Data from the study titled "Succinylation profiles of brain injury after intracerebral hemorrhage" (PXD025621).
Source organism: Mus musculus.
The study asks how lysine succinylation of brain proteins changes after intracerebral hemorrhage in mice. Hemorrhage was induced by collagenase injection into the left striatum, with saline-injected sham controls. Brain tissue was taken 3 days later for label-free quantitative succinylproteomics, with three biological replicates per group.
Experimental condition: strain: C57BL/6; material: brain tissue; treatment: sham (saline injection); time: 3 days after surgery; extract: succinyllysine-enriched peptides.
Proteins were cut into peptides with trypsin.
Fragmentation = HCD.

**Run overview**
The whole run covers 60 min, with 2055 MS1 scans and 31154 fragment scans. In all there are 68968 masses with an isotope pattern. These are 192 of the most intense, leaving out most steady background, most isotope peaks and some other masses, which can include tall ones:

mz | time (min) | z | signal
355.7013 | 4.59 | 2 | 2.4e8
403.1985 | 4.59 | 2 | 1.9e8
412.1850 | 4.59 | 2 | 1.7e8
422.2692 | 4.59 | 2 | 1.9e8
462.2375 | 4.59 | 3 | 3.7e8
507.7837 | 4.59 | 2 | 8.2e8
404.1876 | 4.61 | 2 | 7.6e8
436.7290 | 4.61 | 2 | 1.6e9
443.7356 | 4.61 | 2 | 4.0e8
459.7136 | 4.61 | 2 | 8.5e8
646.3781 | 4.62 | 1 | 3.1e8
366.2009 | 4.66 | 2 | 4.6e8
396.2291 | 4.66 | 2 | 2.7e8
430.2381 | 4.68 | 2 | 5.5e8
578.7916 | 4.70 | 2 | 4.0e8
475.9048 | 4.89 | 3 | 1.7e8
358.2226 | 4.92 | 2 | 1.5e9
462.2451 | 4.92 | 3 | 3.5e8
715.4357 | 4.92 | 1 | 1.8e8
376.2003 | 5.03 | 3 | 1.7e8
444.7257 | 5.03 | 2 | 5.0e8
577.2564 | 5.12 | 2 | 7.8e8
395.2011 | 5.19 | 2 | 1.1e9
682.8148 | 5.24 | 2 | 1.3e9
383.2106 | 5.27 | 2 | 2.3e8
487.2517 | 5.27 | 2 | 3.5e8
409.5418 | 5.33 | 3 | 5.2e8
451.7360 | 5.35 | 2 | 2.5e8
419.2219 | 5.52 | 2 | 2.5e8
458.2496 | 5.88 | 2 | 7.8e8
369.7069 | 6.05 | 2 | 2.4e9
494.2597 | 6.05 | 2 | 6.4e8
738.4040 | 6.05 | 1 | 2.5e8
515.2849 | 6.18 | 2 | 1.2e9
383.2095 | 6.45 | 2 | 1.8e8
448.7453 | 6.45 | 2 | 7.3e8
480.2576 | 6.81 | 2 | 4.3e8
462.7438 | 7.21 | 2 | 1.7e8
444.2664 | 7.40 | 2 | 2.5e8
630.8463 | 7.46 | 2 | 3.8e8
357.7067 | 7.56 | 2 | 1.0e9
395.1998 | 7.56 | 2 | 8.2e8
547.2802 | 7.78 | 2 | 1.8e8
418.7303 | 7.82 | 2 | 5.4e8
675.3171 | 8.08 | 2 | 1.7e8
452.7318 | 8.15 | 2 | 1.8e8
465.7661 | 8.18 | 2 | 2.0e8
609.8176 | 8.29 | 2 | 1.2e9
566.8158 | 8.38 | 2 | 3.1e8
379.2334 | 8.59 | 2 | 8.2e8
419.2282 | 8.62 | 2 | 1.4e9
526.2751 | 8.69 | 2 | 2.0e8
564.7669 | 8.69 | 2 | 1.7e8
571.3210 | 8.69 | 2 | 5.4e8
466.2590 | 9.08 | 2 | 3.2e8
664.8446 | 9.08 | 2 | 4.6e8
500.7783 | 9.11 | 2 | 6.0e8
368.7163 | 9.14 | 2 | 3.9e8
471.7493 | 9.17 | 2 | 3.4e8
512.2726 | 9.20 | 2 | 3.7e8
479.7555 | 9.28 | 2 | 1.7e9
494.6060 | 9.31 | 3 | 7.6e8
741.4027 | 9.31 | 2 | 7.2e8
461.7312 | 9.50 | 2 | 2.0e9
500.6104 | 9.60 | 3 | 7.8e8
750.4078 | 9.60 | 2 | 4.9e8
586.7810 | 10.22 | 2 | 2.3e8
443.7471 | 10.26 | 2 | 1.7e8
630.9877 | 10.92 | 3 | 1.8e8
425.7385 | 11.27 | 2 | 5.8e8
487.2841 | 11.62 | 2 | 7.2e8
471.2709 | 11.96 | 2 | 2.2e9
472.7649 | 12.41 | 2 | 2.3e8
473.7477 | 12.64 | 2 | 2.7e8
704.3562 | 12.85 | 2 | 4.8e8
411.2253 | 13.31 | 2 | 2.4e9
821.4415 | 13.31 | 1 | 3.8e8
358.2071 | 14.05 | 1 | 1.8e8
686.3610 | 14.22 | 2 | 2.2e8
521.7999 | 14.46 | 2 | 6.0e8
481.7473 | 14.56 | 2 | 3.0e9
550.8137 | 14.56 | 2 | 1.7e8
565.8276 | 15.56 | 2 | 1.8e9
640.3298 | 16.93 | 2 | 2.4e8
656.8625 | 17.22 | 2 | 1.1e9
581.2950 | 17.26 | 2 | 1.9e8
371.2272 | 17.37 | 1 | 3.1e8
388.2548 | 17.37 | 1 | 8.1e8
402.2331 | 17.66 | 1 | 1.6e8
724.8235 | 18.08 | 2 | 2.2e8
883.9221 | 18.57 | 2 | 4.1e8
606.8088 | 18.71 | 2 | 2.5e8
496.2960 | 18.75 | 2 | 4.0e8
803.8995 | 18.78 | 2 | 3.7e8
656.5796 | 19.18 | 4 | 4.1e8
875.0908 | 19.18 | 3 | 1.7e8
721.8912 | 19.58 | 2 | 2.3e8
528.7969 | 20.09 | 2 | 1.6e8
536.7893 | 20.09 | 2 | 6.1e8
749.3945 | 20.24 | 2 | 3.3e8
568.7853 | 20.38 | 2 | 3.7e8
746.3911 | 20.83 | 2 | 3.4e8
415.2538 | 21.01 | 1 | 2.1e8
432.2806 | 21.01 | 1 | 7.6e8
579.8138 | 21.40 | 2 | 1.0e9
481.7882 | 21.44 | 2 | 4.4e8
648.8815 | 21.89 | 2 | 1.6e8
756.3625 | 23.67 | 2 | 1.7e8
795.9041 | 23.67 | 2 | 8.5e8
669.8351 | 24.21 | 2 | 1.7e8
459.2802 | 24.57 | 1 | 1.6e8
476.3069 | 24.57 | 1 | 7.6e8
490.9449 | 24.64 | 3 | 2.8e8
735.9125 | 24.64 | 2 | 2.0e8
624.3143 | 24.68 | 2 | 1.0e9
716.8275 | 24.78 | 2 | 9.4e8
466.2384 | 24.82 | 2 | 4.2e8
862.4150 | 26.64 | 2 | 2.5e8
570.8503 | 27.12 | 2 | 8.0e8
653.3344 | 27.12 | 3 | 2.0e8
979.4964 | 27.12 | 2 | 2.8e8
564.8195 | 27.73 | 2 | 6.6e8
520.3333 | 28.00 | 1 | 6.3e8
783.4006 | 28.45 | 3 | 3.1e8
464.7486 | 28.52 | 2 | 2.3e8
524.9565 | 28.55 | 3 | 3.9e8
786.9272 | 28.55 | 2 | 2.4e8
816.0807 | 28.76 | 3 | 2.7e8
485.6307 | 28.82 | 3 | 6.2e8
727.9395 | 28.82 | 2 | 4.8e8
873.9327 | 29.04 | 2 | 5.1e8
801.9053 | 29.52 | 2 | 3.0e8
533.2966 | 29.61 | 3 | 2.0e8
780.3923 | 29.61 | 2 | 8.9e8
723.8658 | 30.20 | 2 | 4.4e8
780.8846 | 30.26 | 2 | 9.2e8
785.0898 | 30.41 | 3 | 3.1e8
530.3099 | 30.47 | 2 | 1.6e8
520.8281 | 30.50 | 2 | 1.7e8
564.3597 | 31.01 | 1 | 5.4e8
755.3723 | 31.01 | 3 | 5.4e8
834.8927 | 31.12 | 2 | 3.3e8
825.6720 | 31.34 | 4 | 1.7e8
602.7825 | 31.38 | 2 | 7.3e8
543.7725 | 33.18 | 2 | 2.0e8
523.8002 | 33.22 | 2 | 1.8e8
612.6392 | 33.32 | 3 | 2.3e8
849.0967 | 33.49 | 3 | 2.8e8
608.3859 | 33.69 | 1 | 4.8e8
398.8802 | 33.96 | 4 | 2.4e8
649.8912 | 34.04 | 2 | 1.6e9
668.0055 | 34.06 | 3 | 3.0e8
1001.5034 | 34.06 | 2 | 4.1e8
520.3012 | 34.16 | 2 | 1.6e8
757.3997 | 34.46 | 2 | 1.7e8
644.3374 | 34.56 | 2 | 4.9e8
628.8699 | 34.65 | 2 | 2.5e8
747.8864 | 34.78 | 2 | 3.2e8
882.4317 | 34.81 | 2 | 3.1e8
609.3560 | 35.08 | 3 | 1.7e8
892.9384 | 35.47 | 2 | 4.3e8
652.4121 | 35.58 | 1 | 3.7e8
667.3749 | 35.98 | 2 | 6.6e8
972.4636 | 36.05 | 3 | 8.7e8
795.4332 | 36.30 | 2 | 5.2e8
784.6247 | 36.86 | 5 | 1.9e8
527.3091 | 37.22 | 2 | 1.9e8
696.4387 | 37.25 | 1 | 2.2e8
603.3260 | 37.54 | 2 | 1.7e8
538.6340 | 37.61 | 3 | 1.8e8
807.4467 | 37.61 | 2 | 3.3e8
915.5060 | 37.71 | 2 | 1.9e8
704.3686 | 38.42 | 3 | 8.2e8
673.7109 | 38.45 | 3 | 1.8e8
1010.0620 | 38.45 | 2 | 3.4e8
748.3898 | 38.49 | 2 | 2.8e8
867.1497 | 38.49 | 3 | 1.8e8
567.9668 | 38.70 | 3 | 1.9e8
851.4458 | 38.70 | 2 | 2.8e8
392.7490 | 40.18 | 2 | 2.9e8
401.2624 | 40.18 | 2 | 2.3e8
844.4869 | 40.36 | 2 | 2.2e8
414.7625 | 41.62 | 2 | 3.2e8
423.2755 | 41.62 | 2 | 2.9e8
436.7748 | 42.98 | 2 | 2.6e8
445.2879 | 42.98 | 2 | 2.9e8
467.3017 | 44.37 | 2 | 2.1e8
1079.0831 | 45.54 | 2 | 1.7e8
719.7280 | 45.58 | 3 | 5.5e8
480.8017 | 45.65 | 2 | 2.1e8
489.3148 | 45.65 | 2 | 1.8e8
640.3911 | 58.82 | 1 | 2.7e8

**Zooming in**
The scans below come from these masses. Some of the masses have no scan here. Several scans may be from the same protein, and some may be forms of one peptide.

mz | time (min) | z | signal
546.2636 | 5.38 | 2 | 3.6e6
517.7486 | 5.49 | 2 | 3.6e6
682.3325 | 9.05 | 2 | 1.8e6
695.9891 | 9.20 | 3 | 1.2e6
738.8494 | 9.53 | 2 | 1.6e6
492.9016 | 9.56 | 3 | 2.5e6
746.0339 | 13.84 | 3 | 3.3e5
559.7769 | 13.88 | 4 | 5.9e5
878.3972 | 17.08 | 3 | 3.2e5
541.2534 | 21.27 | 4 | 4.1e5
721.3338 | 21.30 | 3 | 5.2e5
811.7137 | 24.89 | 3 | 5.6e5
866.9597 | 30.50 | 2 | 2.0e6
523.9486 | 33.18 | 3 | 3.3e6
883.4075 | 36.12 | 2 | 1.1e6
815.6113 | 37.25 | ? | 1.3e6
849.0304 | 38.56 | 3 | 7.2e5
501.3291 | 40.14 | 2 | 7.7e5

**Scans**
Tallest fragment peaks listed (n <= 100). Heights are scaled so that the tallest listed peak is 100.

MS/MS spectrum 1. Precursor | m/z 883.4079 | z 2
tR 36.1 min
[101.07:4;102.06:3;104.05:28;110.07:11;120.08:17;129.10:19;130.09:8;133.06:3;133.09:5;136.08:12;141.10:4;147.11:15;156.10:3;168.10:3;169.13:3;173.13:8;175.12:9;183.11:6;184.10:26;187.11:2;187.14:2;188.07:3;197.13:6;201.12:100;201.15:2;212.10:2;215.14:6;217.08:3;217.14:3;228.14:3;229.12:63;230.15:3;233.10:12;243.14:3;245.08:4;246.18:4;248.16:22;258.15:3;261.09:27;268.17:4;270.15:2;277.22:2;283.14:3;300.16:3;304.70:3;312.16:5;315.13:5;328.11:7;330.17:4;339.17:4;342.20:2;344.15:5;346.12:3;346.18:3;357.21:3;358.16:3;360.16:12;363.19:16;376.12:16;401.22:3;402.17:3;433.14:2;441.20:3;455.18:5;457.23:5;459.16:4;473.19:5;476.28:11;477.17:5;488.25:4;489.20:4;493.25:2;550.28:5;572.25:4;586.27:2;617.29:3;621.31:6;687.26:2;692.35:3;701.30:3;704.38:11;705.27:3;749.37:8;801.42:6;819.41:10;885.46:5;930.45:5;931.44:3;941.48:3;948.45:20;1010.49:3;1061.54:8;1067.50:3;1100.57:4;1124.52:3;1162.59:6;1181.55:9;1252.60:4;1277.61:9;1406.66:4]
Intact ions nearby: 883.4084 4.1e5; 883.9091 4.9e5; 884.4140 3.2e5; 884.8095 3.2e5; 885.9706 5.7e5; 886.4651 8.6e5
Marked peaks:
y1	147.11
y2	248.16
y3	363.19
y4	476.28
y5	704.38
y6	819.41
y7	948.45
y8	1061.54
y9	1162.59
y10	1277.61
y11	1406.66
b2	229.12
b3	360.16
b4	489.20
b6	705.27
y1-H2O	129.10
y1-NH3	130.09
y2-H2O	230.15
y7-H2O	930.45
b6-H2O	687.26
a2	201.12
int(TI-CO)	187.14
int(TI-H2O)	197.13
int(TI)	215.14
int(DT)	217.08
int(ME-CO)	233.10
int(IE)	243.14
int(ED)	245.08
int(ME)	261.09
int(DTI-H2O)	312.16
int(EDT-H2O)	328.11
int(DTI)	330.17
int(K(succ)L)	342.20
int(DK(succ))	344.15
int(EDT)	346.12
int(IED)	358.16
int(MED)	376.12
int(EDK(succ)-H2O)	455.18
int(DK(succ)L)	457.23
int(EDK(succ))	473.19
int(MEDT)	477.17
int(IEDK(succ))	586.27
E immonium	102.06
M immonium	104.05
Sequences that fit: {"DIMEDTIEDK(succ)LDTK": "confident"}

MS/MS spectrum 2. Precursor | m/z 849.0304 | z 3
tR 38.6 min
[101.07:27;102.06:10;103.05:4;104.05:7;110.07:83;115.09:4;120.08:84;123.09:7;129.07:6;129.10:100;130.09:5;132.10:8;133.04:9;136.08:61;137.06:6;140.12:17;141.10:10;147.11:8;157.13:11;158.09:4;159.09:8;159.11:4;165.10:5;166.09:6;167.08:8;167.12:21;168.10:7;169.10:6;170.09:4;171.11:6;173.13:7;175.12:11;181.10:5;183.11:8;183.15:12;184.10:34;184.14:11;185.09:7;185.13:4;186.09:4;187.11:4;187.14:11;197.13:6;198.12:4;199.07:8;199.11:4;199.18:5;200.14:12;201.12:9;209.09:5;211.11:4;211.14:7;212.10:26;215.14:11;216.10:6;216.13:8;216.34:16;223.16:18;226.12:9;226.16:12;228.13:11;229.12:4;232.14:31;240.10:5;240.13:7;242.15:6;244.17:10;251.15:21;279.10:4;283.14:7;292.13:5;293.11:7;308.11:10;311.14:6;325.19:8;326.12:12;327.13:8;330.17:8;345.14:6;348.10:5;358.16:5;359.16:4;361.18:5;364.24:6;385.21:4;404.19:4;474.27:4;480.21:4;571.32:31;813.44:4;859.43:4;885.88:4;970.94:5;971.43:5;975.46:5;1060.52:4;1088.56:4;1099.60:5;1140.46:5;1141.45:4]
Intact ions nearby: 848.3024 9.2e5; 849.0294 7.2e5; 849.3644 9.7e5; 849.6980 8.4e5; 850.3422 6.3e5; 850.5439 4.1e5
Marked peaks: nothing assigned
Sequences that fit: none found

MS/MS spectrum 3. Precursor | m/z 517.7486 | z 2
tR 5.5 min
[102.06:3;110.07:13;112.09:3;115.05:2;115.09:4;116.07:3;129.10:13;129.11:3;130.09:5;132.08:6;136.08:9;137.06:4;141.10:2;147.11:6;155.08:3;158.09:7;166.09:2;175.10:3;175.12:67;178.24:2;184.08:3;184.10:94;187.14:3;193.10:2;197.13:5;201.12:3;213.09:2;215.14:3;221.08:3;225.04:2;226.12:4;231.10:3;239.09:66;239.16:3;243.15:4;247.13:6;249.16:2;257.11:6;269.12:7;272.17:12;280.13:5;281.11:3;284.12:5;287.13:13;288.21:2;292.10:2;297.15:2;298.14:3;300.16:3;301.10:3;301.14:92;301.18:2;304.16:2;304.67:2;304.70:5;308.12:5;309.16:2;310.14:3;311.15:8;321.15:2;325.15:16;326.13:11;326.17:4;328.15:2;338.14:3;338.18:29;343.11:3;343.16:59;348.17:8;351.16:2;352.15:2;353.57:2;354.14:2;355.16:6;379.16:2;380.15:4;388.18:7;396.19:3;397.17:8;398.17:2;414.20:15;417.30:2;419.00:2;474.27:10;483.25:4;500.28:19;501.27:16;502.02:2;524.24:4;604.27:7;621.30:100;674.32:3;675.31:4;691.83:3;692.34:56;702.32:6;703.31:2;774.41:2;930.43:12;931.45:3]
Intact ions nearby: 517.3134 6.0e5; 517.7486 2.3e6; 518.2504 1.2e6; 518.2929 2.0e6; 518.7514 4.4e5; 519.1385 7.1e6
Marked peaks:
y1	175.12
y2	338.18
y4	524.24
y5	621.30
y5^2+	311.15
y6	692.34
b2	343.16
b3	414.20
y1-NH3	158.09
y2-NH3	321.15
y5-NH3	604.27
y6-NH3	675.31
b2-H2O	325.15
b2-NH3	326.13
b3-H2O	396.19
b3-NH3	397.17
int(PG)	155.08
int(APG)	226.12
int(PGE)	284.12
int(K(succ)A)	300.16
int(APGE)	355.16
E immonium	102.06
R-NH3 immonium	112.09
R immonium	129.11
Y immonium	136.08
Sequences that fit: {"NK(succ)APGEYR": "confident"}

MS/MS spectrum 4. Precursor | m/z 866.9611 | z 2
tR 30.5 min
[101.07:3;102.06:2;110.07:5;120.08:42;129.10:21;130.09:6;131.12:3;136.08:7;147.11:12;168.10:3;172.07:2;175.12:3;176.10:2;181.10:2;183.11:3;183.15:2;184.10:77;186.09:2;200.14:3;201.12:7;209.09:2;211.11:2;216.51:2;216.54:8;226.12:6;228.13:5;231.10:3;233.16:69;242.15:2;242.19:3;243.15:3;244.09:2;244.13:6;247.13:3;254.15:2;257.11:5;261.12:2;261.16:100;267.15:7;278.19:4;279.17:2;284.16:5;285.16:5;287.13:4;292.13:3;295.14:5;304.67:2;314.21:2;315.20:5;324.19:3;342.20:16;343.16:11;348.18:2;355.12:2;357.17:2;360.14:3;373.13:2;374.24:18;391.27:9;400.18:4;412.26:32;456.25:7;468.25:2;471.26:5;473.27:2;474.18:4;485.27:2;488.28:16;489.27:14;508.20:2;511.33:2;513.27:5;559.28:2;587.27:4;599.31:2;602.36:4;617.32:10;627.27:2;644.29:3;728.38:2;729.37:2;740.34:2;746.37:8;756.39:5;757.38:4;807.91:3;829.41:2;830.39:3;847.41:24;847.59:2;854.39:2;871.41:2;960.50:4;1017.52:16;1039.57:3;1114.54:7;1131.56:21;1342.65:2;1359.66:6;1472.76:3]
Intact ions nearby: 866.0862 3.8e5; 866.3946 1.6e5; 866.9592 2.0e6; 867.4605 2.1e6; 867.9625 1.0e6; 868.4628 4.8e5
Marked peaks:
y1	147.11
y4	488.28
y5	617.32
y6	746.37
y7	847.41
y8	960.50
y9	1017.52
y10	1131.56
b2	261.16
b3	374.24
b4	602.36
b11	1359.66
b12	1472.76
y1-H2O	129.10
y1-NH3	130.09
y2-NH3	244.13
y4-NH3	471.26
y5-H2O	599.31
y7-H2O	829.41
y7-NH3	830.39
y10-NH3	1114.54
b2-H2O	243.15
b6-NH3	756.39
b8-H2O^2+	485.27
b11-NH3	1342.65
b12-NH3^2+	728.38
a2	233.16
int(NG)	172.07
int(NL-CO)	200.14
int(NL)	228.13
int(TE)	231.10
int(EN)	244.09
int(NGI)	285.16
int(LK(succ)-CO)	314.21
int(LK(succ))	342.20
int(K(succ)N)	343.16
int(EEN-H2O)	355.12
int(ENL)	357.17
int(TEE)	360.14
int(EEN)	373.13
int(LK(succ)N)	456.25
int(TEEN)	474.18
int(FLK(succ))	489.27
int(LK(succ)NG)	513.27
E immonium	102.06
F immonium	120.08
Sequences that fit: {"IFLK(succ)NGITEENLNK": "probable"}

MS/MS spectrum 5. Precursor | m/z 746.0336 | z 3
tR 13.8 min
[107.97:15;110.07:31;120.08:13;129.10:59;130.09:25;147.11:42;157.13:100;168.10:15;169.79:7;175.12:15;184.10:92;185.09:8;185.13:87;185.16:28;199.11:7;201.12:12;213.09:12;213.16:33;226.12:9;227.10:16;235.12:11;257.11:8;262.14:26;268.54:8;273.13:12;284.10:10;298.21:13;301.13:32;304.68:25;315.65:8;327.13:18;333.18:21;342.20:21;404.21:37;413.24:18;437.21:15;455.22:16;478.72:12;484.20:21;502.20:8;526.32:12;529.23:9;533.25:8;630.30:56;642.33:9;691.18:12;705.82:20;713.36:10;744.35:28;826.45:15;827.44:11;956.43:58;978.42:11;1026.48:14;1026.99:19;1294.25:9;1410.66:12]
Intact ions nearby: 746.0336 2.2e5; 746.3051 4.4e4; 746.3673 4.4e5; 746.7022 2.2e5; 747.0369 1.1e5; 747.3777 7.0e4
Marked peaks:
y1	147.11
y2	262.14
y3	333.18
y4	404.21
y5	533.25
y6	630.30
y7	744.35
y9	956.43
y9^2+	478.72
y13	1410.66
y13^2+	705.82
y17^2+	1026.48
b2	185.13
b3	298.21
b4	526.32
b6	826.45
y1-H2O	129.10
y1-NH3	130.09
a2	157.13
int(PD-CO)	185.09
int(PE-CO)	199.11
int(PD)	213.09
int(PE)	227.10
int(HP)	235.12
int(YH-CO)	273.13
int(YH)	301.13
int(NPD)	327.13
int(LK(succ))	342.20
int(ALK(succ))	413.24
int(PDKN)	455.22
int(PEAAD)	484.20
int(LK(succ)YH)	642.33
H immonium	110.07
Sequences that fit: {"LALK(succ)YHPDKNPDNPEAADK": "confident"}

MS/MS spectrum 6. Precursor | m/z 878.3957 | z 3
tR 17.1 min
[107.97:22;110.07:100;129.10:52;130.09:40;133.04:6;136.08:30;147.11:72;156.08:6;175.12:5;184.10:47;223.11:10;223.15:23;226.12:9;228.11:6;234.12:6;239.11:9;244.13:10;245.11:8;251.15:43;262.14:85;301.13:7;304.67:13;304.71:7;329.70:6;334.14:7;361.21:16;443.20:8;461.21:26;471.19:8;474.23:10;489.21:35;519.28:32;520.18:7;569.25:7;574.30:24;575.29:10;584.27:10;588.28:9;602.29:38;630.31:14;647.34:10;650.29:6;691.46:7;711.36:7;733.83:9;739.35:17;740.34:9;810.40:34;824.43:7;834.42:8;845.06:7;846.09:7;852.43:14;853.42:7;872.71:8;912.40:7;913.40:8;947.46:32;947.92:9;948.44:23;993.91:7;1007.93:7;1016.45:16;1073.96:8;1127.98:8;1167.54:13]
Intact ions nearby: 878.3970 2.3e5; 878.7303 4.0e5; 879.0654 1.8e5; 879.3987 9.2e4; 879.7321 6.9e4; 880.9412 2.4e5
Marked peaks:
y1	147.11
y2	262.14
y3	361.21
y5	519.28
y6	647.34
y7	810.40
y8	947.46
y8^2+	474.23
y9^2+	588.28
y11^2+	733.83
y15^2+	947.92
y16^2+	1016.45
b4	489.21
b5	602.29
b6	739.35
b7	852.43
b10	1167.54
b10^2+	584.27
b14^2+	912.40
b15^2+	993.91
y1-H2O	129.10
y1-NH3	130.09
y2-H2O	244.13
y2-NH3	245.11
y6-NH3	630.31
y16-NH3^2+	1007.93
b3-H2O	334.14
b4-H2O	471.19
b7-H2O	834.42
b18-H2O^2+	1127.98
a2	223.11
a4	461.21
a5	574.30
prec-NH3^3+	872.71
int(HL-CO)	223.15
int(TH)	239.11
int(HL)	251.15
int(HY)	301.13
H immonium	110.07
C(cam) immonium	133.04
Y immonium	136.08
Sequences that fit: {"YSTHLHLAEDC(cam)MK(succ)HYQGTVDK": "confident"}

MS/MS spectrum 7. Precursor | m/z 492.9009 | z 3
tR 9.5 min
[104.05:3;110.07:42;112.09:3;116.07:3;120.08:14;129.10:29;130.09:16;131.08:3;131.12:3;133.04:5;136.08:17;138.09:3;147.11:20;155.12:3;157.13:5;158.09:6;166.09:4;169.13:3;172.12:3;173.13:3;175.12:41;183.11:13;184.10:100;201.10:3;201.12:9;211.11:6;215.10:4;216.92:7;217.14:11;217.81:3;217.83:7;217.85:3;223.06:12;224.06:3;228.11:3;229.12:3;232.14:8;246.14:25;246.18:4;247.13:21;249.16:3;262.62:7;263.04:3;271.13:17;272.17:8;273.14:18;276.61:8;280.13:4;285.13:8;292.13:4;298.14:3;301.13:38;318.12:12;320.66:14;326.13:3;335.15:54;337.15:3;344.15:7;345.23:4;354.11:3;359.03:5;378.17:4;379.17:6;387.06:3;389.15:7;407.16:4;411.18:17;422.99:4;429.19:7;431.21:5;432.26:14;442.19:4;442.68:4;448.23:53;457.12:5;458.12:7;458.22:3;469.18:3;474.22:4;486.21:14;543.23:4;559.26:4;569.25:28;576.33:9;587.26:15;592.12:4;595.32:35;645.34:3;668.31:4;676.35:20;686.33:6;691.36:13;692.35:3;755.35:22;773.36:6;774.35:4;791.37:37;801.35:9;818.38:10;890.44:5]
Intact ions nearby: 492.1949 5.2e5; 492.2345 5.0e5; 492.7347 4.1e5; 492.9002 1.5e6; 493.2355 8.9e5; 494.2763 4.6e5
Marked peaks:
y1	175.12
y2	335.15
y3	448.23
y4	676.35
y5	791.37
y6	890.44
b2	301.13
b3	429.19
b3^2+	215.10
b4	486.21
b5	587.26
b6	686.33
b7	801.35
y1-NH3	158.09
y2-NH3	318.12
y3-NH3	431.21
y5-H2O	773.36
b3-H2O	411.18
b4-NH3	469.18
b5-H2O	569.25
b5-H2O^2+	285.13
b6-H2O	668.31
a2	273.14
a4	458.22
a5	559.26
int(TV-CO)	173.13
int(TV-H2O)	183.11
int(TV)	201.12
int(YQ)	292.13
int(DK(succ))	344.15
H immonium	110.07
R-NH3 immonium	112.09
C(cam) immonium	133.04
Y immonium	136.08
Sequences that fit: {"HYQGTVDK(succ)LC(cam)R": "confident"}

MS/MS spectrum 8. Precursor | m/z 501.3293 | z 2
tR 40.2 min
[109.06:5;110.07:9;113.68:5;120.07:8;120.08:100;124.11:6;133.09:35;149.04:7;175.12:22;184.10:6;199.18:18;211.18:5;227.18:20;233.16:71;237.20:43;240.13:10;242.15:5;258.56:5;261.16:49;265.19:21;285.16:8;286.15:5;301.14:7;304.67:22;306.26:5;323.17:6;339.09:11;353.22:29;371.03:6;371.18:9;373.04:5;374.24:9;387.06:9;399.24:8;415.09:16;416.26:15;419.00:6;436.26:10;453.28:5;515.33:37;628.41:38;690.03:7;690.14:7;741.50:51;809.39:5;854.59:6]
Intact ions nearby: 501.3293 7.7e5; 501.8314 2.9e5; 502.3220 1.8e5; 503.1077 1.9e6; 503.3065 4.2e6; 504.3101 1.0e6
Marked peaks:
y1	175.12
y3	416.26
y4	515.33
y5	628.41
y6	741.50
y7	854.59
b2	261.16
b3	374.24
y2-NH3	286.15
y3-NH3	399.24
a2	233.16
int(LL-CO)	199.18
int(LL)	227.18
int(LQ)	242.15
F immonium	120.08
Sequences that fit: {"FLLLVLQR": "possible", "FIILVLQR": "possible"}
The I/L forms fit the peaks equally well.

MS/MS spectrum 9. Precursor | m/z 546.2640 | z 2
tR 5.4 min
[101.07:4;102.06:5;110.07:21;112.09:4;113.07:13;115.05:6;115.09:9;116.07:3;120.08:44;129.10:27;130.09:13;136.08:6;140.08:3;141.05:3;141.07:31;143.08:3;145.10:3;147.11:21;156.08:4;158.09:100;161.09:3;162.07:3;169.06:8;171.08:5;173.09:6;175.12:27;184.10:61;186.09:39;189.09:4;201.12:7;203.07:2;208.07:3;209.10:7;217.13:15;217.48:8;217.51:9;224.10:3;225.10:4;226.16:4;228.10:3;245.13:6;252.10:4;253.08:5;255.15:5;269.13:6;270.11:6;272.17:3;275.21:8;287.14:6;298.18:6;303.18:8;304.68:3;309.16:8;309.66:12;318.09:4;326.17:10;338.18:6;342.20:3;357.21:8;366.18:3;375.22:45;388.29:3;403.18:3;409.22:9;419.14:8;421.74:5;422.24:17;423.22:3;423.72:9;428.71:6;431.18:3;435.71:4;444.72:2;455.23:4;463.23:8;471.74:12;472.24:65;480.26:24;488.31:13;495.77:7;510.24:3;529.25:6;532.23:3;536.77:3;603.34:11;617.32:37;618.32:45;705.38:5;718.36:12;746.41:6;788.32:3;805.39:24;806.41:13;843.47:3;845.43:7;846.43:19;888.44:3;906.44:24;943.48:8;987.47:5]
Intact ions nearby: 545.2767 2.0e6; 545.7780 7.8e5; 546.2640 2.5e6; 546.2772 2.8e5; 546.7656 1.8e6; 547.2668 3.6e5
Marked peaks:
y1	147.11
y2	375.22
y3	488.31
y4	603.34
y5	718.36
y6	805.39
y7	906.44
b2	186.09
b3	287.14
y1-H2O	129.10
y1-NH3	130.09
y2-H2O	357.21
y7-H2O^2+	444.72
b2-NH3	169.06
b3-H2O	269.13
b3-NH3	270.11
a2	158.09
int(SDD)	318.09
int(TSDD)	419.14
int(SDDI)	431.18
Sequences that fit: {"NATSDDIK(succ)K": "confident"}

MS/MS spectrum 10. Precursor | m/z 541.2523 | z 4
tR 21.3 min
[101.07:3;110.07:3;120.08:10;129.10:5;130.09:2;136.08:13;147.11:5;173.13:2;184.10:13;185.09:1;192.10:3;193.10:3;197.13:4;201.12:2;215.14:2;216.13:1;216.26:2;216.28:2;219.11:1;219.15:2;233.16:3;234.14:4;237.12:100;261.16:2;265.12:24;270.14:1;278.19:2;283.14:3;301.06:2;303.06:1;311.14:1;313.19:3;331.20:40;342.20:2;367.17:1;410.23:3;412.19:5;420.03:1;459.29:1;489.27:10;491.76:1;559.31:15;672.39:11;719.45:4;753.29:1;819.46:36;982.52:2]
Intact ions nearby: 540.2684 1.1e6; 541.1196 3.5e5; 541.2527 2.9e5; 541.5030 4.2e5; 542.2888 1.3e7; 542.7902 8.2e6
Marked peaks:
y1	147.11
y6	753.29
y1-H2O	129.10
y1-NH3	130.09
a2	215.14
H immonium	110.07
Y immonium	136.08
Sequences that fit: {"ELSK(succ)YSTHLHLAEDC(cam)MK": "possible"}

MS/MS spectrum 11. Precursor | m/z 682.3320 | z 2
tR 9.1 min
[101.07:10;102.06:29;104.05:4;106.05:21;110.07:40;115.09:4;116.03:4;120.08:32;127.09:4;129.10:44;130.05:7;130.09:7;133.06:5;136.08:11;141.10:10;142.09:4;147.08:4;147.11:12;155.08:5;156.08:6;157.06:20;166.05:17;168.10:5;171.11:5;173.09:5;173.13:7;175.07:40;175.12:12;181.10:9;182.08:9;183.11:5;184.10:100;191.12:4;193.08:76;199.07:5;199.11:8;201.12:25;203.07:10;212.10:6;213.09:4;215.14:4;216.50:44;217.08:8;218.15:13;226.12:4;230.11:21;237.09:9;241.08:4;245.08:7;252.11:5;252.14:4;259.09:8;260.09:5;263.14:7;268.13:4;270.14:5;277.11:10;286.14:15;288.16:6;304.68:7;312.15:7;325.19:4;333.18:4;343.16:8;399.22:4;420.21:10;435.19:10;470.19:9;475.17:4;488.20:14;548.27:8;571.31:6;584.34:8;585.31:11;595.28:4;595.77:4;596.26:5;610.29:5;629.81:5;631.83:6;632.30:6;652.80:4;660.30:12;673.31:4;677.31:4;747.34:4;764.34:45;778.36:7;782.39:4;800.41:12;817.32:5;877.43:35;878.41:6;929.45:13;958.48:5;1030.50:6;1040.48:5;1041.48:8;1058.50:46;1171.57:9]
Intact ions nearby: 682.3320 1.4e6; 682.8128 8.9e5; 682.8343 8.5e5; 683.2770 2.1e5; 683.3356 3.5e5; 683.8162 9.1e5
Marked peaks:
y1	106.05
y2	193.08
b4	584.34
b6	800.41
b7	929.45
b8	1058.50
b9	1171.57
b10^2+	629.81
y2-H2O	175.07
y3-H2O	288.16
b6-H2O	782.39
b8-H2O	1040.48
b8-NH3	1041.48
a8	1030.50
E immonium	102.06
Sequences that fit: {"KLNK(succ)TDEEISS": "confident"}

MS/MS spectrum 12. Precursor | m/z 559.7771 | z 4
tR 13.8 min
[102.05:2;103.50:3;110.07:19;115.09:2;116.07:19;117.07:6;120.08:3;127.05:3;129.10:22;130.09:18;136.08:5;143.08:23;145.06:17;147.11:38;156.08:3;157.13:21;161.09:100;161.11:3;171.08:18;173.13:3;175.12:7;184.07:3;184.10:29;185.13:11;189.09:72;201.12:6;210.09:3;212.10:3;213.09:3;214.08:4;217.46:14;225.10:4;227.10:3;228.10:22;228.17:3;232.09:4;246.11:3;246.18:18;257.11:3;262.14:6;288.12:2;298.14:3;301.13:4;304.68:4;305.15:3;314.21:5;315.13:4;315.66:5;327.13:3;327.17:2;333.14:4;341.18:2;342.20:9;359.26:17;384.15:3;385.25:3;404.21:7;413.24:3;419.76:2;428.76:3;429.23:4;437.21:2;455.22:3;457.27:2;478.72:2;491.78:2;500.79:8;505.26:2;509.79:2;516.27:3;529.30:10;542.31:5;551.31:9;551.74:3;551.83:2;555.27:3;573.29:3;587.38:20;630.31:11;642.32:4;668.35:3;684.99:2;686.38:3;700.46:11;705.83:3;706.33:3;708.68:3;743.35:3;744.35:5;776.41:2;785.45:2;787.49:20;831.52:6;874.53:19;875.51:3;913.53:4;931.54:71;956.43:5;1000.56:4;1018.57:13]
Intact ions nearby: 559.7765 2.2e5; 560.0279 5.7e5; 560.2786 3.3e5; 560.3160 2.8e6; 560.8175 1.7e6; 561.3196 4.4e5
Same neutral mass as scan 5, at another charge and at about the same time. The peaks in common include scan 5's y1, y2, y4, y6, y7, y9, y9^2+ and y13^2+.
Marked peaks:
y1	147.11
y2	262.14
y4	404.21
y6	630.31
y6^2+	315.66
y7	744.35
y9	956.43
y9^2+	478.72
y13^2+	705.83
b2	185.13
y1-H2O	129.10
y1-NH3	130.09
a2	157.13
prec-H2O^4+	555.27
E immonium	102.05
H immonium	110.07
Y immonium	136.08
y13^2+ 13C	706.33
Sequences that fit: {"LALK(succ)YHPDKNPDNPEAADK": "probable"}

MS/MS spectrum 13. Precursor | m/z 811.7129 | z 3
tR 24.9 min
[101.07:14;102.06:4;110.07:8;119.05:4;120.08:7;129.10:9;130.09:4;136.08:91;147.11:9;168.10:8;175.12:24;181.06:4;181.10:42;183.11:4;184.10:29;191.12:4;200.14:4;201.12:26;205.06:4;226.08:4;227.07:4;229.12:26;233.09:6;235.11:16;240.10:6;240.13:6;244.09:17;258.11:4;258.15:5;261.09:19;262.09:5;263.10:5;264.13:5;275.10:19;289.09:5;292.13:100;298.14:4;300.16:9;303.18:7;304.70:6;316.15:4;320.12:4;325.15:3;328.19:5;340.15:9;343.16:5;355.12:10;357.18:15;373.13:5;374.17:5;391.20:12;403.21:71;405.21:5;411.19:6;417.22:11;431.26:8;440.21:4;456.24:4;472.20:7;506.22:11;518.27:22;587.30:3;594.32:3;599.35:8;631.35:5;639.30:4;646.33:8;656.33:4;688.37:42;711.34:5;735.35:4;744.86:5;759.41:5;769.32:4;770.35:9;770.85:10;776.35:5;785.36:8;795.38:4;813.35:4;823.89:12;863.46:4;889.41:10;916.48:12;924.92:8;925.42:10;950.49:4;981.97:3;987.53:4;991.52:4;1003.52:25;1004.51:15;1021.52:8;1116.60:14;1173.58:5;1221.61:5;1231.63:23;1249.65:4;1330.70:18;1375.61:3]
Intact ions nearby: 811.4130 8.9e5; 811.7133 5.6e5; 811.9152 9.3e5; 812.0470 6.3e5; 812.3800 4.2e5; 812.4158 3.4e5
Marked peaks:
y1	175.12
y3	403.21
y5	646.33
y6	759.41
y7	987.53
y9	1173.58
y9^2+	587.30
y12^2+	744.86
y13^2+	795.38
y14^2+	823.89
y15^2+	889.41
y16^2+	924.92
b2	229.12
b3	357.18
b4	472.20
b6	656.33
b3-NH3	340.15
b6-NH3	639.30
a2	201.12
int(AEG-H2O)	240.10
int(AEG)	258.11
int(DLA)	300.16
int(EQD-H2O)	355.12
int(EQD)	373.13
Q immonium	101.07
E immonium	102.06
y16^2+ 13C	925.42
Sequences that fit: {"VEQDLAMGTDAEGEK(succ)IKDPMR": "confident"}

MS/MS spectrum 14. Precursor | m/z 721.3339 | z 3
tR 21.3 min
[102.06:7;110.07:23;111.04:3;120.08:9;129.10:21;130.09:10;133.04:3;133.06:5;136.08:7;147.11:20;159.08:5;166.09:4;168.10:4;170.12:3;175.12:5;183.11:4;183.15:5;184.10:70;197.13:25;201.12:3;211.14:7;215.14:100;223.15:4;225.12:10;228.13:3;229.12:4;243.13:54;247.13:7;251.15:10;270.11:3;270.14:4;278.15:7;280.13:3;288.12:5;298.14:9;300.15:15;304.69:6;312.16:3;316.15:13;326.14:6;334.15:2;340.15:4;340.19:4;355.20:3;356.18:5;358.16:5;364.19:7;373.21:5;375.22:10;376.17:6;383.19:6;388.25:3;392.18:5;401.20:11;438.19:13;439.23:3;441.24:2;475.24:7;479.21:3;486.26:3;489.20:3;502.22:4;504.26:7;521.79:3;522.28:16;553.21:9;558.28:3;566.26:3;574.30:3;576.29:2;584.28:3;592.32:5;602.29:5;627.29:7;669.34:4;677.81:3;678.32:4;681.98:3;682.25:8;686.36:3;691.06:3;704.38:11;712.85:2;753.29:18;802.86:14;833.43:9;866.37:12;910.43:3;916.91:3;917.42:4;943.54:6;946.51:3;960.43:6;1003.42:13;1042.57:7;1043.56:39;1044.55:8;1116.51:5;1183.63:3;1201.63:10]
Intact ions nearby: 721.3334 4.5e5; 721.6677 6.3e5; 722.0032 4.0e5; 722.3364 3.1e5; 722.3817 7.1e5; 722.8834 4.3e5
Marked peaks:
y1	147.11
y2	278.15
y3	438.19
y4	553.21
y5	682.25
y6	753.29
y7	866.37
y8	1003.42
y8^2+	502.22
y9	1116.51
y10^2+	627.29
y11^2+	677.81
y13^2+	802.86
y14^2+	916.91
y15^2+	960.43
y16^3+	678.32
b2	243.13
b4	558.28
y1-H2O	129.10
y1-NH3	130.09
b2-H2O	225.12
b3-H2O	312.16
a1	102.06
a2	215.14
int(LS-H2O)	183.11
int(LS)	201.12
int(HL-CO)	223.15
int(HL)	251.15
int(SK(succ)-H2O)	298.14
int(SK(succ))	316.15
int(STH)	326.14
int(K(succ)Y-CO)	364.19
int(K(succ)Y)	392.18
int(STHL)	439.23
int(SK(succ)Y)	479.21
H immonium	110.07
C(cam) immonium	133.04
Y immonium	136.08
Sequences that fit: {"ELSK(succ)YSTHLHLAEDC(cam)MK": "confident"}

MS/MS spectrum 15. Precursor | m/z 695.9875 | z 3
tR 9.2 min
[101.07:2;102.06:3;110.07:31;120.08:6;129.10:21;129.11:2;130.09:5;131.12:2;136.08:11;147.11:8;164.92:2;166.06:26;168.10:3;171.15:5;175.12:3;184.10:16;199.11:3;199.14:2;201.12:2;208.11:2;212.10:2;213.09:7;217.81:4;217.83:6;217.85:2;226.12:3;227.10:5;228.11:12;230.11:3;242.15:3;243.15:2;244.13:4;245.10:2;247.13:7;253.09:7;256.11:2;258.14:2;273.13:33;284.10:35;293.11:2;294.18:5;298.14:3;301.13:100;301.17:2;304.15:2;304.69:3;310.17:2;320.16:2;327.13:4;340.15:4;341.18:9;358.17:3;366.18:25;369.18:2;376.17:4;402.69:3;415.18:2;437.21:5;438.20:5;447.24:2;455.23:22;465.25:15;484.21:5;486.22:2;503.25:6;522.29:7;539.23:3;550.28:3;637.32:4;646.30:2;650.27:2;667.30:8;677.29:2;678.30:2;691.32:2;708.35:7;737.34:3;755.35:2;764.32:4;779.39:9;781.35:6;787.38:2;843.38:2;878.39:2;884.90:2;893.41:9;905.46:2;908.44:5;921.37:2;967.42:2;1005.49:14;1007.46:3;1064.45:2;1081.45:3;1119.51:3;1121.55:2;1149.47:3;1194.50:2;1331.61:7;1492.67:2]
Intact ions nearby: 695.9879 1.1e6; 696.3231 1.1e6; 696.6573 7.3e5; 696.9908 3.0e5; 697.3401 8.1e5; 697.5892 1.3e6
Marked peaks:
y1	147.11
y2	294.18
y3	522.29
y4	637.32
y5	708.35
y6	779.39
y7	908.44
y8	1005.49
y8^2+	503.25
y9	1119.51
y11	1331.61
y13^2+	787.38
y15^2+	893.41
b2	301.13
b6	755.35
b8	967.42
b8^2+	484.21
b9	1081.45
y1-H2O	129.10
y1-NH3	130.09
y5-NH3	691.32
y15-NH3^2+	884.90
b6-H2O	737.34
b6-H2O^2+	369.18
b9-NH3	1064.45
a2	273.13
int(PE-CO)	199.11
int(NP)	212.10
int(PD)	213.09
int(PE)	227.10
int(KN)	243.15
int(DK)	244.13
int(PEA)	298.14
int(NPD)	327.13
int(PDK)	341.18
int(ADK(succ))	415.18
int(PDKN)	455.23
int(AADK(succ))	486.22
int(PDKNPD)	667.30
E immonium	102.06
H immonium	110.07
F immonium	120.08
Y immonium	136.08
Sequences that fit: {"YHPDKNPDNPEAADK(succ)FK": "confident"}

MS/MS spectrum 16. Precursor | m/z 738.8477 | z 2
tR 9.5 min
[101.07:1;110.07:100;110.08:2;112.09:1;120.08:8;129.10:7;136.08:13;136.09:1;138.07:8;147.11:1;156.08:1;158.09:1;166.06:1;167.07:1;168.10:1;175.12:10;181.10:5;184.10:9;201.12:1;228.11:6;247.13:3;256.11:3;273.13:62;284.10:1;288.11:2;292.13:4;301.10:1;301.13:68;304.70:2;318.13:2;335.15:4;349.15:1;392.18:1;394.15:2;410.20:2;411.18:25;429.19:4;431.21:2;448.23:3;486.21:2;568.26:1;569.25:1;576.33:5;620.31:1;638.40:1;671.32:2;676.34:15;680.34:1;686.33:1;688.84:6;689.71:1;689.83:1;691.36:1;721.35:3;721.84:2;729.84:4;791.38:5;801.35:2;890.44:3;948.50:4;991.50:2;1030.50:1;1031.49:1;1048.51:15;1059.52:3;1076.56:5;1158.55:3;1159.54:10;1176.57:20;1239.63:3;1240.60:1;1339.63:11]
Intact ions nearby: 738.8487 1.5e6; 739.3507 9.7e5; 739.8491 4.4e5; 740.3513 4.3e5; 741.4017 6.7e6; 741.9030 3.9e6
Same neutral mass as scan 7, in a different charge state and at about the same time. Shared peaks include scan 7's b6, b7, y1, y2, y3, y4, y5 and y6.
Marked peaks:
y1	175.12
y2	335.15
y3	448.23
y4	676.34
y5	791.38
y6	890.44
y7	991.50
y8	1048.51
y9	1176.57
y10	1339.63
b2	301.13
b3	429.19
b4	486.21
b6	686.33
b7	801.35
y1-NH3	158.09
y2-NH3	318.13
y3-NH3	431.21
y8-H2O	1030.50
y8-NH3	1031.49
y9-H2O	1158.55
y9-NH3	1159.54
b3-H2O	411.18
b5-H2O	569.25
b7-H2O^2+	392.18
a2	273.13
prec-H2O^2+	729.84
int(TV)	201.12
int(YQ)	292.13
int(YQG)	349.15
Q immonium	101.07
H immonium	110.07
R-NH3 immonium	112.09
Y immonium	136.08
Sequences that fit: {"HYQGTVDK(succ)LC(cam)R": "confident"}

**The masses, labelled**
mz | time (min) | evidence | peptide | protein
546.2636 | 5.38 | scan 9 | NATSDDIK(succ)K | Dnajc5
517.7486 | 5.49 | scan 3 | NK(succ)APGEYR | Stxbp1
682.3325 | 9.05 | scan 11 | KLNK(succ)TDEEISS | Stxbp1
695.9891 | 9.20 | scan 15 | YHPDKNPDNPEAADK(succ)FK | Dnajc5
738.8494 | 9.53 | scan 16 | HYQGTVDK(succ)LC(cam)R | Stxbp1
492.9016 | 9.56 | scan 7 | HYQGTVDK(succ)LC(cam)R | Stxbp1
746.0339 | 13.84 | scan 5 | LALK(succ)YHPDKNPDNPEAADK | Dnajc5
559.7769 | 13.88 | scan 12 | LALK(succ)YHPDKNPDNPEAADK | Dnajc5
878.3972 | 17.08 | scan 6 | YSTHLHLAEDC(cam)MK(succ)HYQGTVDK | Stxbp1
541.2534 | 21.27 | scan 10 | ELSK(succ)YSTHLHLAEDC(cam)MK (uncertain) | Stxbp1, if the peptide is right
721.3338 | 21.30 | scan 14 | ELSK(succ)YSTHLHLAEDC(cam)MK | Stxbp1
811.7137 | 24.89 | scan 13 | VEQDLAMGTDAEGEK(succ)IKDPMR | Stxbp1
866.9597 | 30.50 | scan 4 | IFLK(succ)NGITEENLNK | Stxbp1
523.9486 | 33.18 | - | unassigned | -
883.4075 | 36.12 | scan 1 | DIMEDTIEDK(succ)LDTK | Stxbp1
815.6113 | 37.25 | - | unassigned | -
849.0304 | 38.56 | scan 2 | unassigned | -
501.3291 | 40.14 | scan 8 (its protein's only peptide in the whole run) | FLLLVLQR (I or L uncertain) | Ubr1 (rests on one peptide)

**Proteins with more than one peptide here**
- Scans 1, 3, 4, 6, 7, 11, 13, 14 and 16: 8 peptides of Syntaxin-binding protein 1 (Stxbp1, O08599). These scans cover residues 340-388, 412-425, 484-497, 525-532 and 584-594 of its 594 residues. Scan 10 may belong here too.
- Scans 5, 9, 12 and 15: 3 peptides of DnaJ homolog subfamily C member 5 (Dnajc5, P60904). These scans cover residues 25-33 and 38-58 of its 198 residues.